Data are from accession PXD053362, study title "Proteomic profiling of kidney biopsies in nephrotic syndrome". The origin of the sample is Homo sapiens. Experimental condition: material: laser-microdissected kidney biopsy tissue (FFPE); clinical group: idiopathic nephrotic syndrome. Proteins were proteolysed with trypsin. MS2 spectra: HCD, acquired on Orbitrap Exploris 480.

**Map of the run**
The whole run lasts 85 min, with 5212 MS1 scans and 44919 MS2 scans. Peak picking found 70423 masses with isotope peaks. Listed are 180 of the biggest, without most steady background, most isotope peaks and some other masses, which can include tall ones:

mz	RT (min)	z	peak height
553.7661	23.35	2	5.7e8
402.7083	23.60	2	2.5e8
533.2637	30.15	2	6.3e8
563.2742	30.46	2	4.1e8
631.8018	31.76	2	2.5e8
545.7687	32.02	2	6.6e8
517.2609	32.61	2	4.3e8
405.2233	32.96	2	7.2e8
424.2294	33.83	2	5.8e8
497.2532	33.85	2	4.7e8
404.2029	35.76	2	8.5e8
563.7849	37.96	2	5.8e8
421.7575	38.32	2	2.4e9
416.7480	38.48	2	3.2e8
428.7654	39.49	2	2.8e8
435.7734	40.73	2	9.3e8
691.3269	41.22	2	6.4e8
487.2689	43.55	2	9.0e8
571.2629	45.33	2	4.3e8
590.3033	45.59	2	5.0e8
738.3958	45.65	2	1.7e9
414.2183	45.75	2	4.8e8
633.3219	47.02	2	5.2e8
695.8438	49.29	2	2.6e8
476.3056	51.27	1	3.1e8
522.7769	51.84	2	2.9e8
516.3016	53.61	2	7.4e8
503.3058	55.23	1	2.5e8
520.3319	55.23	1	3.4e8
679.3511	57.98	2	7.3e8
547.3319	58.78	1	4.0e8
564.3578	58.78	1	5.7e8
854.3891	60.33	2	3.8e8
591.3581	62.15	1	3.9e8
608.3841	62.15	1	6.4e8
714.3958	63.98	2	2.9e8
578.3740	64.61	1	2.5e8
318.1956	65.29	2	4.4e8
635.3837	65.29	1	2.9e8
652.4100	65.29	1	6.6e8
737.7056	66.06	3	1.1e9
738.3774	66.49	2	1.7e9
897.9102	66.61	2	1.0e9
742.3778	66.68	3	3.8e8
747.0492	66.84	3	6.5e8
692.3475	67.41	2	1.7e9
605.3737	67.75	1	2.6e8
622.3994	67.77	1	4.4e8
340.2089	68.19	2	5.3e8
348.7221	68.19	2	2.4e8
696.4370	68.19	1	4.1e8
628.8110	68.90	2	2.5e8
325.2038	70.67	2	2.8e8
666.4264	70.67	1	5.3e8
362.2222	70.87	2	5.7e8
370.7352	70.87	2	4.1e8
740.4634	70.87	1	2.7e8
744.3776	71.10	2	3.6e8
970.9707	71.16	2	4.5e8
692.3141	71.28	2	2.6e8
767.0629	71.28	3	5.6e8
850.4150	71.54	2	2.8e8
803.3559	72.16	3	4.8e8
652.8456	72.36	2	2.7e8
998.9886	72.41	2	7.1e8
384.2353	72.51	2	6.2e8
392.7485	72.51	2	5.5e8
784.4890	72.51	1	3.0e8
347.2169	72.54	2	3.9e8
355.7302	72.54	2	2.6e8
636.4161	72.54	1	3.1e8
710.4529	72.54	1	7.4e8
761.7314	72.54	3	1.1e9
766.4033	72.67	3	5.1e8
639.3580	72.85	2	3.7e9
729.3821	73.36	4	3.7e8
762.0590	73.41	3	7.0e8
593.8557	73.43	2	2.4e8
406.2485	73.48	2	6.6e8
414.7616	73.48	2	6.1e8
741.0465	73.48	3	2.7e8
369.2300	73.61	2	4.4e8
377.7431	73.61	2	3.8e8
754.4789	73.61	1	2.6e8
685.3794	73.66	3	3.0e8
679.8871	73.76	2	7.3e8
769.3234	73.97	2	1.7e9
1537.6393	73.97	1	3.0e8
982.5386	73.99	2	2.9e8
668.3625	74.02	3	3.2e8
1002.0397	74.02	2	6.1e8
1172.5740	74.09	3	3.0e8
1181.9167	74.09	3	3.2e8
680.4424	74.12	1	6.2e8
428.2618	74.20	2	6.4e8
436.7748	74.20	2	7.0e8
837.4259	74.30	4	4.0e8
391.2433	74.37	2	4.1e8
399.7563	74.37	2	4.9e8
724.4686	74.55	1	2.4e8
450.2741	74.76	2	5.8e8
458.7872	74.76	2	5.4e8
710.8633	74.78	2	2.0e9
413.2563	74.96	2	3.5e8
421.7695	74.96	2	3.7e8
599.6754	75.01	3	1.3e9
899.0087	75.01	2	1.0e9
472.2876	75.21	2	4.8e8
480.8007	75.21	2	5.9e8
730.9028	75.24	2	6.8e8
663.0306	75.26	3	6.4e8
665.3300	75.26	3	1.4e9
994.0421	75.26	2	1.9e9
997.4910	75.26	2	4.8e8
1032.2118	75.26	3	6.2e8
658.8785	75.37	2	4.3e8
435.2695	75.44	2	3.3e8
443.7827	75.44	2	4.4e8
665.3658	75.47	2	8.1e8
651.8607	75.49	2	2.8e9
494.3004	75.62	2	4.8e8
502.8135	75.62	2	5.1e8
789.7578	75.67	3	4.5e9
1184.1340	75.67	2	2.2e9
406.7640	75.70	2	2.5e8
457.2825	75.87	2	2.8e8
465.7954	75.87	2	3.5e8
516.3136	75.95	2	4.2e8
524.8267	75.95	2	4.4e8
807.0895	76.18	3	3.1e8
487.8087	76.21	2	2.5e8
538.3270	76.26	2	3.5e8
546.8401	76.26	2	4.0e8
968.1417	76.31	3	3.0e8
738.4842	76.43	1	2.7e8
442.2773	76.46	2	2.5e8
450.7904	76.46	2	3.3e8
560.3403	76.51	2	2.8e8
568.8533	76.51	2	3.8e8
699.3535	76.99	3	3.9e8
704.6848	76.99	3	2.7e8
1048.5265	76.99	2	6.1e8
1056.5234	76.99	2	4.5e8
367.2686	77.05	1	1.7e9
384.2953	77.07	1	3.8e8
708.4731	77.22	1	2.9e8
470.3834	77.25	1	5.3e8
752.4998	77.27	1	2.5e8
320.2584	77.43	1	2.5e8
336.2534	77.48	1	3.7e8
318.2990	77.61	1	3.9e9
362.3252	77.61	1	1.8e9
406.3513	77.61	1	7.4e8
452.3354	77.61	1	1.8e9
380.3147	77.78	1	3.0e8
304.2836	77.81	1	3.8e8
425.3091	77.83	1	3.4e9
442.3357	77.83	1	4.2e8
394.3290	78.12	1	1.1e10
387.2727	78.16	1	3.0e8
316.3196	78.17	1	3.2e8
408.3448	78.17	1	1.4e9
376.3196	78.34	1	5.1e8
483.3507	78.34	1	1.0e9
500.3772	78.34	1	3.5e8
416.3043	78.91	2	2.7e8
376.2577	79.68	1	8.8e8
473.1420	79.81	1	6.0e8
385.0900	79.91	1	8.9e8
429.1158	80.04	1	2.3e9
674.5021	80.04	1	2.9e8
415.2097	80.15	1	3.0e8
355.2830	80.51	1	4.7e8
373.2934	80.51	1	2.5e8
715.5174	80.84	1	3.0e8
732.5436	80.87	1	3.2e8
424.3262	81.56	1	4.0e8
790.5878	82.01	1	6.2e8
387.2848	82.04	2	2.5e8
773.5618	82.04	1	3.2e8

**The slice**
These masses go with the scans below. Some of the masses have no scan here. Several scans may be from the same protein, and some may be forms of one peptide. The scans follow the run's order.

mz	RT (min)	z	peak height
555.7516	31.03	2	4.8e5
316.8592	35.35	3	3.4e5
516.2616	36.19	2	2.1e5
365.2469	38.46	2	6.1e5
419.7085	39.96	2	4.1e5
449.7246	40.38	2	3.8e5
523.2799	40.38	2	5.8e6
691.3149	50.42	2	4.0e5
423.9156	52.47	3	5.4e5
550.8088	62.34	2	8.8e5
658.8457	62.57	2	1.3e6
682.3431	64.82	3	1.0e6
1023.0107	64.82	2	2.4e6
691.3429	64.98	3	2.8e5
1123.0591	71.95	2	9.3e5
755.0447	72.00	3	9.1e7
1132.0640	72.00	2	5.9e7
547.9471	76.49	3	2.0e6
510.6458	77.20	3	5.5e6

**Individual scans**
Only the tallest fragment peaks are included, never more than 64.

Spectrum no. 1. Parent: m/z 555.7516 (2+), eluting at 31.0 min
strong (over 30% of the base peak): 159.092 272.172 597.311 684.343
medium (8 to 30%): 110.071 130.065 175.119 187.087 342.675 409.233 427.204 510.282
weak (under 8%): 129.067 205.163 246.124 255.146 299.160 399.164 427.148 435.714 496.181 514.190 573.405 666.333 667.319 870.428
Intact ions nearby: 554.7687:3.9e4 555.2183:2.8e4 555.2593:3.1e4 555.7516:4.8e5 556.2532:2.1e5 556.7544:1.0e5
First choice: (-17.03)-QEWSSTHPR
Confidence: 99%
Annotation: {"y1": 175.119, "y2": 272.172, "y3": 409.233, "y4": 510.282, "y5": 597.311, "y5^2": 299.160, "y6": 684.343, "y6^2": 342.675, "y7": 870.428, "y7^2": 435.714, "b4": 514.190, "y2-NH3": 255.146, "y6-H2O": 666.333, "y6-NH3": 667.319, "y7-NH3^2": 427.204, "b4-H2O": 496.181, "a3": 399.164, "H immonium": 110.071, "W immonium": 159.092}

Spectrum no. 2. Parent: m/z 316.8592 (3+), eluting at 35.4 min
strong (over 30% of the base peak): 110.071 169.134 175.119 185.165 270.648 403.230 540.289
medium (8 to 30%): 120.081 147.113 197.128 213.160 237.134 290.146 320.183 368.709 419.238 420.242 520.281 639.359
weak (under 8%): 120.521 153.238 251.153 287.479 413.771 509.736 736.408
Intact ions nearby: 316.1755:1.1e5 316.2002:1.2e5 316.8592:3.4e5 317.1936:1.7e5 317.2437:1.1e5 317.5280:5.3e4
First choice: LVPVHLDR
Confidence: 99%
Annotation: {"y1": 175.119, "y2": 290.146, "y3": 403.230, "y4": 540.289, "y4^2": 270.648, "y5": 639.359, "y5^2": 320.183, "y6": 736.408, "y6^2": 368.709, "b2": 213.160, "a2": 185.165, "int VP-CO": 169.134, "int VP": 197.128, "int VH": 237.134, "H immonium": 110.071}

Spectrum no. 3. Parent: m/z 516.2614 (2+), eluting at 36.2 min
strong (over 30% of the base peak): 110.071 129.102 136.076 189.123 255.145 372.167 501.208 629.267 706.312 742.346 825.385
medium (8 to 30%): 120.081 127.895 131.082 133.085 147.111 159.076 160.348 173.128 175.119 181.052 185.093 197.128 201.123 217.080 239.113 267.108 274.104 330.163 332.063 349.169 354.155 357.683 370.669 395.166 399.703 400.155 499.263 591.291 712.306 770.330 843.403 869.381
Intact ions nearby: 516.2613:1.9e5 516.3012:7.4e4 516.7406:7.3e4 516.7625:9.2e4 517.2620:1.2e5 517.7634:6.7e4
First choice: AYHEQLTVA
Confidence: 98%
Annotation: {"y2": 189.123, "b3": 372.167, "b4": 501.208, "b5": 629.267, "b6": 742.346, "b7": 843.403, "b3-H2O": 354.155, "b7-H2O": 825.385, "int TV-CO": 173.128, "int TV": 201.123, "int HE-CO": 239.113, "int HE": 267.108, "int HEQ": 395.166, "H immonium": 110.071, "Y immonium": 136.076}

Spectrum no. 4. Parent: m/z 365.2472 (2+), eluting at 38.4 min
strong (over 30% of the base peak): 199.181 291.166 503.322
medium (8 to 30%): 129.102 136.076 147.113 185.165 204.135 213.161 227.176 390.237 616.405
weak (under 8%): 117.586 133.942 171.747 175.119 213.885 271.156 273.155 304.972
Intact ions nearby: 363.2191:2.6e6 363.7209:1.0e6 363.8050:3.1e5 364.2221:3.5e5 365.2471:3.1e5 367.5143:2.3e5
First choice: LILVSGK
Confidence: 95%
Annotation: {"y1": 147.113, "y2": 204.135, "y3": 291.166, "y4": 390.237, "y5": 503.322, "y6": 616.405, "b2": 227.176, "y1-H2O": 129.102, "y3-H2O": 273.155, "a2": 199.181, "int LV-CO": 185.165, "int LV": 213.161}

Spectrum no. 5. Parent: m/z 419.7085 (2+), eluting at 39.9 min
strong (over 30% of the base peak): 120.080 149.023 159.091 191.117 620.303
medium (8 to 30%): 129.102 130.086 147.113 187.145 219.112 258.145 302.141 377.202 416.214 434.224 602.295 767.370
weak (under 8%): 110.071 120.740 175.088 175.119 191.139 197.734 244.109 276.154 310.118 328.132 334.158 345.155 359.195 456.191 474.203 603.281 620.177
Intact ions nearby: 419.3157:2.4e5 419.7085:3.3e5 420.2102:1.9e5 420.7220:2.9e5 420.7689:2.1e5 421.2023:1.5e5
First choice: AFWGTEK
Confidence: 99%
Annotation: {"y1": 147.113, "y2": 276.154, "y3": 377.202, "y4": 434.224, "y5": 620.303, "y6": 767.370, "b2": 219.112, "y1-H2O": 129.102, "y1-NH3": 130.086, "y2-H2O": 258.145, "y3-H2O": 359.195, "y4-H2O": 416.214, "y5-H2O": 602.295, "y5-NH3": 603.281, "y5-NH3^2": 302.141, "a2": 191.117, "int WG": 244.109, "int WGT": 345.155, "F immonium": 120.080, "W immonium": 159.091}

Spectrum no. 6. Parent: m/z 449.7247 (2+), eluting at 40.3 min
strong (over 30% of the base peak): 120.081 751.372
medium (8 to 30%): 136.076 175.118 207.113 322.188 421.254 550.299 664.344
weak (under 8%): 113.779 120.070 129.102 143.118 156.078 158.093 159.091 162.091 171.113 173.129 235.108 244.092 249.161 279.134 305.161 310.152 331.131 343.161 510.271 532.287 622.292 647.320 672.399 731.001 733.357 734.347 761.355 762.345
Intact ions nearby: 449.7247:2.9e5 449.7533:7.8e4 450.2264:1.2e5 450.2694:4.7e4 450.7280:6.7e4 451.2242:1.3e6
First choice: FSNEVFR
Confidence: 99%
Annotation: {"y1": 175.118, "y2": 322.188, "y3": 421.254, "y4": 550.299, "y5": 664.344, "y6": 751.372, "b2": 235.108, "y1-NH3": 158.093, "y2-NH3": 305.161, "y4-H2O": 532.287, "y5-NH3": 647.320, "y6-H2O": 733.357, "y6-NH3": 734.347, "a2": 207.113, "int NE": 244.092, "int NEV": 343.161, "F immonium": 120.081}

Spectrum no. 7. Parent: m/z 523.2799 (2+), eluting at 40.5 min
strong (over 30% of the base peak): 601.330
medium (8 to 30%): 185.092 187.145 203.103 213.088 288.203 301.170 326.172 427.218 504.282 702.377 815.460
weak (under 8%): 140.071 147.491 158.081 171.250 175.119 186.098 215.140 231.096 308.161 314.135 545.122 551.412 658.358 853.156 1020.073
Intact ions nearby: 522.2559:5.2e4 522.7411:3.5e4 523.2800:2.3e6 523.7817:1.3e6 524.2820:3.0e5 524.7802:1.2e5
First choice: ETLTPSELR
Confidence: 99%
Annotation: {"y1": 175.119, "y2": 288.203, "y4": 504.282, "y5": 601.330, "y5^2": 301.170, "y6": 702.377, "y7": 815.460, "b2": 231.096, "b2-H2O": 213.088, "b3-H2O": 326.172, "b4-H2O": 427.218, "a2": 203.103, "int PS": 185.092, "int TL-CO": 187.145, "int TL": 215.140, "int PSE": 314.135}

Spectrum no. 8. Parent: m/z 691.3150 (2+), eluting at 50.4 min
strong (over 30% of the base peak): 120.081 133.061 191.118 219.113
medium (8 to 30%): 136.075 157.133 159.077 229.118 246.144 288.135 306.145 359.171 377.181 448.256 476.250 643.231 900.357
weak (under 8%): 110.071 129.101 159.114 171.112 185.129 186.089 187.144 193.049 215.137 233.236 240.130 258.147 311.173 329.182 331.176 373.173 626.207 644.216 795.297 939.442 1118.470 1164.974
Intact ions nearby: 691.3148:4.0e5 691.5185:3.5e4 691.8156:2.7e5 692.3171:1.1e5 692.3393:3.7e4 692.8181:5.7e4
First choice: AFSAVDTDGNGTIN
Confidence: 90%
Annotation: {"y1": 133.061, "y2": 246.144, "b2": 219.113, "b3": 306.145, "b4": 377.181, "b5": 476.250, "y2-NH3": 229.118, "y3-H2O": 329.182, "b3-H2O": 288.135, "b4-H2O": 359.171, "b12-H2O": 1118.470, "a2": 191.118, "a5": 448.256, "int SA": 159.077, "int AV": 171.112, "int TI-CO": 187.144, "int TI": 215.137, "int SAV": 258.147, "int SAVD": 373.173, "F immonium": 120.081}

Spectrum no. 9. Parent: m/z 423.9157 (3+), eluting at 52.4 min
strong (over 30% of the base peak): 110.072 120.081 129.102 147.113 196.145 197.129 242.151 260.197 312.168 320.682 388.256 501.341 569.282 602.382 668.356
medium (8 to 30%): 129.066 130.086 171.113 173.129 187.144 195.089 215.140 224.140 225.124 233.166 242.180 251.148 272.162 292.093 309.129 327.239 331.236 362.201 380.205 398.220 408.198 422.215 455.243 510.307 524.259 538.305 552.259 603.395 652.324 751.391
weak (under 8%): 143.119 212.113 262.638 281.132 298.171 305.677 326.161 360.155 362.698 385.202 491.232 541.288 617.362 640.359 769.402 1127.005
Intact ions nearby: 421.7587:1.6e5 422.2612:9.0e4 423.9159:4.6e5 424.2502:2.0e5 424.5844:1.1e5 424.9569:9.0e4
First choice: FLHGNVTLGALK
Confidence: 99%
Annotation: {"y1": 147.113, "y2": 260.197, "y3": 331.236, "y4": 388.256, "y5": 501.341, "y6": 602.382, "b3": 398.220, "b4": 455.243, "b5": 569.282, "b6": 668.356, "b7": 769.402, "b7^2": 385.202, "y1-H2O": 129.102, "y1-NH3": 130.086, "b3-H2O": 380.205, "b5-NH3": 552.259, "b6-NH3^2": 326.161, "b7-H2O": 751.391, "a2": 233.166, "a5": 541.288, "a6": 640.359, "int GA": 129.066, "int LG-CO": 143.119, "int LG": 171.113, "int TL-CO": 187.144, "int HG": 195.089, "int TL-H2O": 197.129, "int TL": 215.140, "int LGA": 242.151, "int LH": 251.148, "int TLG": 272.162, "int HGN": 309.129, "int HGNV": 408.198, "int LHGN": 422.215, "H immonium": 110.072, "F immonium": 120.081}

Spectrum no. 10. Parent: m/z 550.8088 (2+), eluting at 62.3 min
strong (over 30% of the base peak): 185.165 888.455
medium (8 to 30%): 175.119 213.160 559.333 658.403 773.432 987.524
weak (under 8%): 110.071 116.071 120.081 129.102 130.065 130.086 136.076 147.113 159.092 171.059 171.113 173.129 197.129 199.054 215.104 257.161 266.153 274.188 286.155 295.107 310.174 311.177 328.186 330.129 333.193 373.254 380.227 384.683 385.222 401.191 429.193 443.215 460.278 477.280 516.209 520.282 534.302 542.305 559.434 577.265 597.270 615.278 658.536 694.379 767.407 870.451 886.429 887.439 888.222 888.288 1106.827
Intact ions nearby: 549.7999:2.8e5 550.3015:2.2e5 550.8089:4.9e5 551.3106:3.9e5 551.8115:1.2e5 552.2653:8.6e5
First choice: IVDDVWVVR
Confidence: 99%
Annotation: {"y1": 175.119, "y2": 274.188, "y3": 373.254, "y4": 559.333, "y5": 658.403, "y6": 773.432, "y7": 888.455, "y8": 987.524, "b2": 213.160, "b3": 328.186, "b4": 443.215, "y2-NH3": 257.161, "y7-H2O": 870.451, "b3-H2O": 310.174, "a2": 185.165, "int VD": 215.104, "int VW": 286.155, "int VDD": 330.129, "int VWV": 385.222, "int DDVW": 516.209, "W immonium": 159.092}

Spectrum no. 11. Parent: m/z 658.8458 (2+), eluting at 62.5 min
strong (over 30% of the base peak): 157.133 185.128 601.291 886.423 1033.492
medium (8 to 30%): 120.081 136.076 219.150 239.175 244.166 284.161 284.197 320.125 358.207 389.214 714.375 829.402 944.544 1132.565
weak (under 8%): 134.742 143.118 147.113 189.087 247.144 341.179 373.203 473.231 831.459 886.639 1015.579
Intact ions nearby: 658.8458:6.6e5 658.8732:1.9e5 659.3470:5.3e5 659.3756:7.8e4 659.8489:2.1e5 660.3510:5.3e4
First choice: LAVFGDLGADNPK
Confidence: 99%
Annotation: {"y1": 147.113, "y2": 244.166, "y3": 358.207, "y4": 473.231, "y6": 601.291, "y7": 714.375, "y8": 829.402, "y9": 886.423, "y10": 1033.492, "y11": 1132.565, "b2": 185.128, "b3": 284.197, "y3-NH3": 341.179, "a2": 157.133, "int VF-CO": 219.150, "int VF": 247.144, "int FGD": 320.125, "F immonium": 120.081}
Further peaks fit a co-eluting peptide: TSIAIDTIINQK [z=2] - b2 189.087, y3 389.214, y7 831.459, y8 944.544, y9 1015.579

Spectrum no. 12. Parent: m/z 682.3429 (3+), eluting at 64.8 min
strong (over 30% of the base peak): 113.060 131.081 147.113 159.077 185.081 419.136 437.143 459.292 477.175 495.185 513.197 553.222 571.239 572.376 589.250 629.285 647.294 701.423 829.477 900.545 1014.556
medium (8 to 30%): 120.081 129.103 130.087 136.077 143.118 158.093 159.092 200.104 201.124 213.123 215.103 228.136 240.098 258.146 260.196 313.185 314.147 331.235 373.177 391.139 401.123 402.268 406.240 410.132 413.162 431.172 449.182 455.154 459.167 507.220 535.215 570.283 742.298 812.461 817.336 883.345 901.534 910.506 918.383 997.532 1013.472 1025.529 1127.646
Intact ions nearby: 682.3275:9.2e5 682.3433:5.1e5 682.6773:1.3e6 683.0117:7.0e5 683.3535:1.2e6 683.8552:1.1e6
First choice: SAVDTDGNGTINAQELGAALK
Confidence: 99%
Annotation: {"y1": 147.113, "y2": 260.196, "y3": 331.235, "y4": 402.268, "y5": 459.292, "y6": 572.376, "y7": 701.423, "y8": 829.477, "y10": 1014.556, "y11": 1127.646, "b2": 159.077, "b3": 258.146, "b4": 373.177, "b6": 589.250, "b9": 817.336, "b10": 918.383, "y1-H2O": 129.103, "y1-NH3": 130.087, "y8-NH3": 812.461, "y8-H2O^2": 406.240, "y10-NH3": 997.532, "b6-H2O": 571.239, "b8-H2O": 742.298, "b11-H2O": 1013.472, "a2": 131.081, "int AQ": 200.104, "int VD": 215.103, "int IN": 228.136, "int LGAA": 313.185, "int NAQ": 314.147}

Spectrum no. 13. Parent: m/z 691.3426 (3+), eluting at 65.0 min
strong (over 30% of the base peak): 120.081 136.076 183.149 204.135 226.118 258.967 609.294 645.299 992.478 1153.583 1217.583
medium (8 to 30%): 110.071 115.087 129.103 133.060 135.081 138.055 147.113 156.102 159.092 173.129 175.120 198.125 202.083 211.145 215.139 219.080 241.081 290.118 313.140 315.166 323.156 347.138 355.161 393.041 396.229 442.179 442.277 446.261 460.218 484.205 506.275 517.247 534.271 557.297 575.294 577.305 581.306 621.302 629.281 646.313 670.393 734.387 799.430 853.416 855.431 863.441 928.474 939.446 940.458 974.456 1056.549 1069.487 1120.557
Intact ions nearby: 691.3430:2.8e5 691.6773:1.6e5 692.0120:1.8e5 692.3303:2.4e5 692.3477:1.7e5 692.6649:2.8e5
First choice: AM(+15.99)AGLGQPLPQEELDAM(+15.99)IR
Confidence: 99%
Annotation: {"y1": 175.120, "y4": 506.275, "y5": 621.302, "y6": 734.387, "y7": 863.441, "y8": 992.478, "y10": 1217.583, "y10^2": 609.294, "b2": 219.080, "b3": 290.118, "b4": 347.138, "b5": 460.218, "b6": 517.247, "b7": 645.299, "b9": 855.431, "y4-CH4SO": 442.277, "y6-CH4SO": 670.393, "y7-CH4SO": 799.430, "y8-CH4SO": 928.474, "y8-H2O": 974.456, "y10-CH4SO": 1153.583, "b3-CH4SO": 226.118, "b7-CH4SO": 581.306, "int PQE": 355.161, "int PQEE": 484.205}

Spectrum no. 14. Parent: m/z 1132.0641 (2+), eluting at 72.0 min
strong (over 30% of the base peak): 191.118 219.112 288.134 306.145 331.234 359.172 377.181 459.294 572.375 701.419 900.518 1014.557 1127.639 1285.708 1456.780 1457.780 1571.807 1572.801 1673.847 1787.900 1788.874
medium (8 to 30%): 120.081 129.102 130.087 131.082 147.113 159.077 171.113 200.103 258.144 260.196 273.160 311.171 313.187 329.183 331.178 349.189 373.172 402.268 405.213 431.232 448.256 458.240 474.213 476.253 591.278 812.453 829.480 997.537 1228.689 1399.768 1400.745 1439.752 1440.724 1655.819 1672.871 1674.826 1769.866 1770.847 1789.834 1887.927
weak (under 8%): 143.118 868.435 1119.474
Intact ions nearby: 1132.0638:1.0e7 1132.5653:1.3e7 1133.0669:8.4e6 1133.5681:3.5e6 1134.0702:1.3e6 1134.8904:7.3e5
Compared with scan 12, this peptide measures about 218.11 Da heavier. The peaks in common include that scan's y3, y4, y5, y6, y7, y8, y10 and y11. Moved by the same mass: that scan's b2 to 377.181 (b4 here), b3 to 476.253 (b5 here), b4 to 591.278 (b6 here).
First choice: AFSAVDTDGNGTINAQELGAALK
Confidence: 99%
Annotation: {"y1": 147.113, "y2": 260.196, "y3": 331.234, "y4": 402.268, "y5": 459.294, "y6": 572.375, "y7": 701.419, "y8": 829.480, "y9": 900.518, "y10": 1014.557, "y11": 1127.639, "y12": 1228.689, "y13": 1285.708, "y14": 1399.768, "y15": 1456.780, "y16": 1571.807, "y17": 1672.871, "y18": 1787.900, "b2": 219.112, "b3": 306.145, "b4": 377.181, "b5": 476.253, "b6": 591.278, "y1-H2O": 129.102, "y1-NH3": 130.087, "y8-NH3": 812.453, "y10-NH3": 997.537, "y15-NH3": 1439.752, "y17-NH3": 1655.819, "y18-H2O": 1769.866, "y18-NH3": 1770.847, "b3-H2O": 288.134, "b4-H2O": 359.172, "b5-H2O": 458.240, "b12-NH3": 1119.474, "a2": 191.118, "a4": 349.189, "a5": 448.256, "int SA-CO": 131.082, "int AV-CO": 143.118, "int SA": 159.077, "int AV": 171.113, "int AQ": 200.103, "int SAV": 258.144, "int TIN-H2O": 311.171, "int LGAA": 313.187, "int TIN": 329.183, "int SAVD": 373.172, "int FSAV": 405.213, "F immonium": 120.081, "y15 13C": 1457.780, "y16 13C": 1572.801}

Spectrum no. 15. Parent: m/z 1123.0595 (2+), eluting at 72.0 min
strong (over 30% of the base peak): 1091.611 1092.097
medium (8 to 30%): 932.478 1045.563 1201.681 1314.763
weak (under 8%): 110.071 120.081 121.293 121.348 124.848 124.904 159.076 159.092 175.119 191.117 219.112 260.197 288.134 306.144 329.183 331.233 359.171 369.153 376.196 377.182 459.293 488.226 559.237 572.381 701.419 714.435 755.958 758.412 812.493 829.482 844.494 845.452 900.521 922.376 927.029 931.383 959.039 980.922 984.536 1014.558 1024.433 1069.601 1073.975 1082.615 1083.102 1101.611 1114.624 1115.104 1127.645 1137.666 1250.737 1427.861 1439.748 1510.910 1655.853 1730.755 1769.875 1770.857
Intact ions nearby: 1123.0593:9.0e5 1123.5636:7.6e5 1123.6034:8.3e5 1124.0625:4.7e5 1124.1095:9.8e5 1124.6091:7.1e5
First choice: AFSAVD(-18.01)TDGNGTINAQELGAALK
Confidence: 15%
Other candidates: AFSAVDTD(-18.01)GNGTINAQELGAALK (prob. 15%); AFSAVDT(-18.01)DGNGTINAQELGAALK (prob. 10%); none of these (prob. 60%)
These differ only in where the modification sits.
Annotation (first sequence): {"y2": 260.197, "y3": 331.233, "y5": 459.293, "y6": 572.381, "y7": 701.419, "y8": 829.482, "y9": 900.521, "y10": 1014.558, "y11": 1127.645, "y18": 1769.875, "b2": 219.112, "b3": 306.144, "b4": 377.182, "y15-NH3": 1439.748, "y17-NH3": 1655.853, "b3-H2O": 288.134, "b4-H2O": 359.171, "a2": 191.117, "F immonium": 120.081}

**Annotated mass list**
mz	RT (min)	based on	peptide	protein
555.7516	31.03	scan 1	(-17.03)-QEWSSTHPR	CRNN
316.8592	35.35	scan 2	LVPVHLDR	RNASE7
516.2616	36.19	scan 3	AYHEQLTVA	TUBA1C
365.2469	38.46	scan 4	LILVSGK	UBL3
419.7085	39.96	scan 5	AFWGTEK	SAMD9
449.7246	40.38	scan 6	FSNEVFR	SAMD9 (or a close relative)
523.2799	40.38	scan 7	ETLTPSELR	S100A14
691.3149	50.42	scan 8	AFSAVDTDGNGTIN	CALML5, a contaminant
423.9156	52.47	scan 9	FLHGNVTLGALK	UBL3
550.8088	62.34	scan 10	IVDDVWVVR	ACP7
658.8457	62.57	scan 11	LAVFGDLGADNPK	ACP7
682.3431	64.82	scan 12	SAVDTDGNGTINAQELGAALK	CALML5, a contaminant
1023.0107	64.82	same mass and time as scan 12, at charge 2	SAVDTDGNGTINAQELGAALK	CALML5, a contaminant
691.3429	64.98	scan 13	AM(+15.99)AGLGQPLPQEELDAM(+15.99)IR	CALML5, a contaminant
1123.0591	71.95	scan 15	AFSAVD(-18.01)TDGNGTINAQELGAALK (only a guess)	CALML5, a contaminant, if the peptide is right
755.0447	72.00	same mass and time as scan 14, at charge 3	AFSAVDTDGNGTINAQELGAALK	CALML5, a contaminant
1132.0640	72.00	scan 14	AFSAVDTDGNGTINAQELGAALK	CALML5, a contaminant
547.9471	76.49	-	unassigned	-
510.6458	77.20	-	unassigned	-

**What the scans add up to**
- Scans 4 and 9: 2 peptides of Ubiquitin-like protein 3 (UBL3, O95164). These scans cover residues 14-20 and 66-77 of its 117 residues.
- Scans 5 and 6: 2 peptides of Sterile alpha motif domain-containing protein 9 (SAMD9, Q5K651). These scans cover residues 215-221 and 949-955 of its 1589 residues. 1 of the peptides could also come from a close relative.
- Scans 8, 12, 13 and 14: 4 peptides of Calmodulin-like protein 5 (CALML5, Q9NZT1), a common contaminant. These scans cover residues 16-38 and 106-124 of its 146 residues. Scan 15 may belong here too.
- Scans 10 and 11: 2 peptides of Acid phosphatase type 7 (ACP7, Q6ZNF0). These scans cover residues 136-148 and 421-429 of its 438 residues.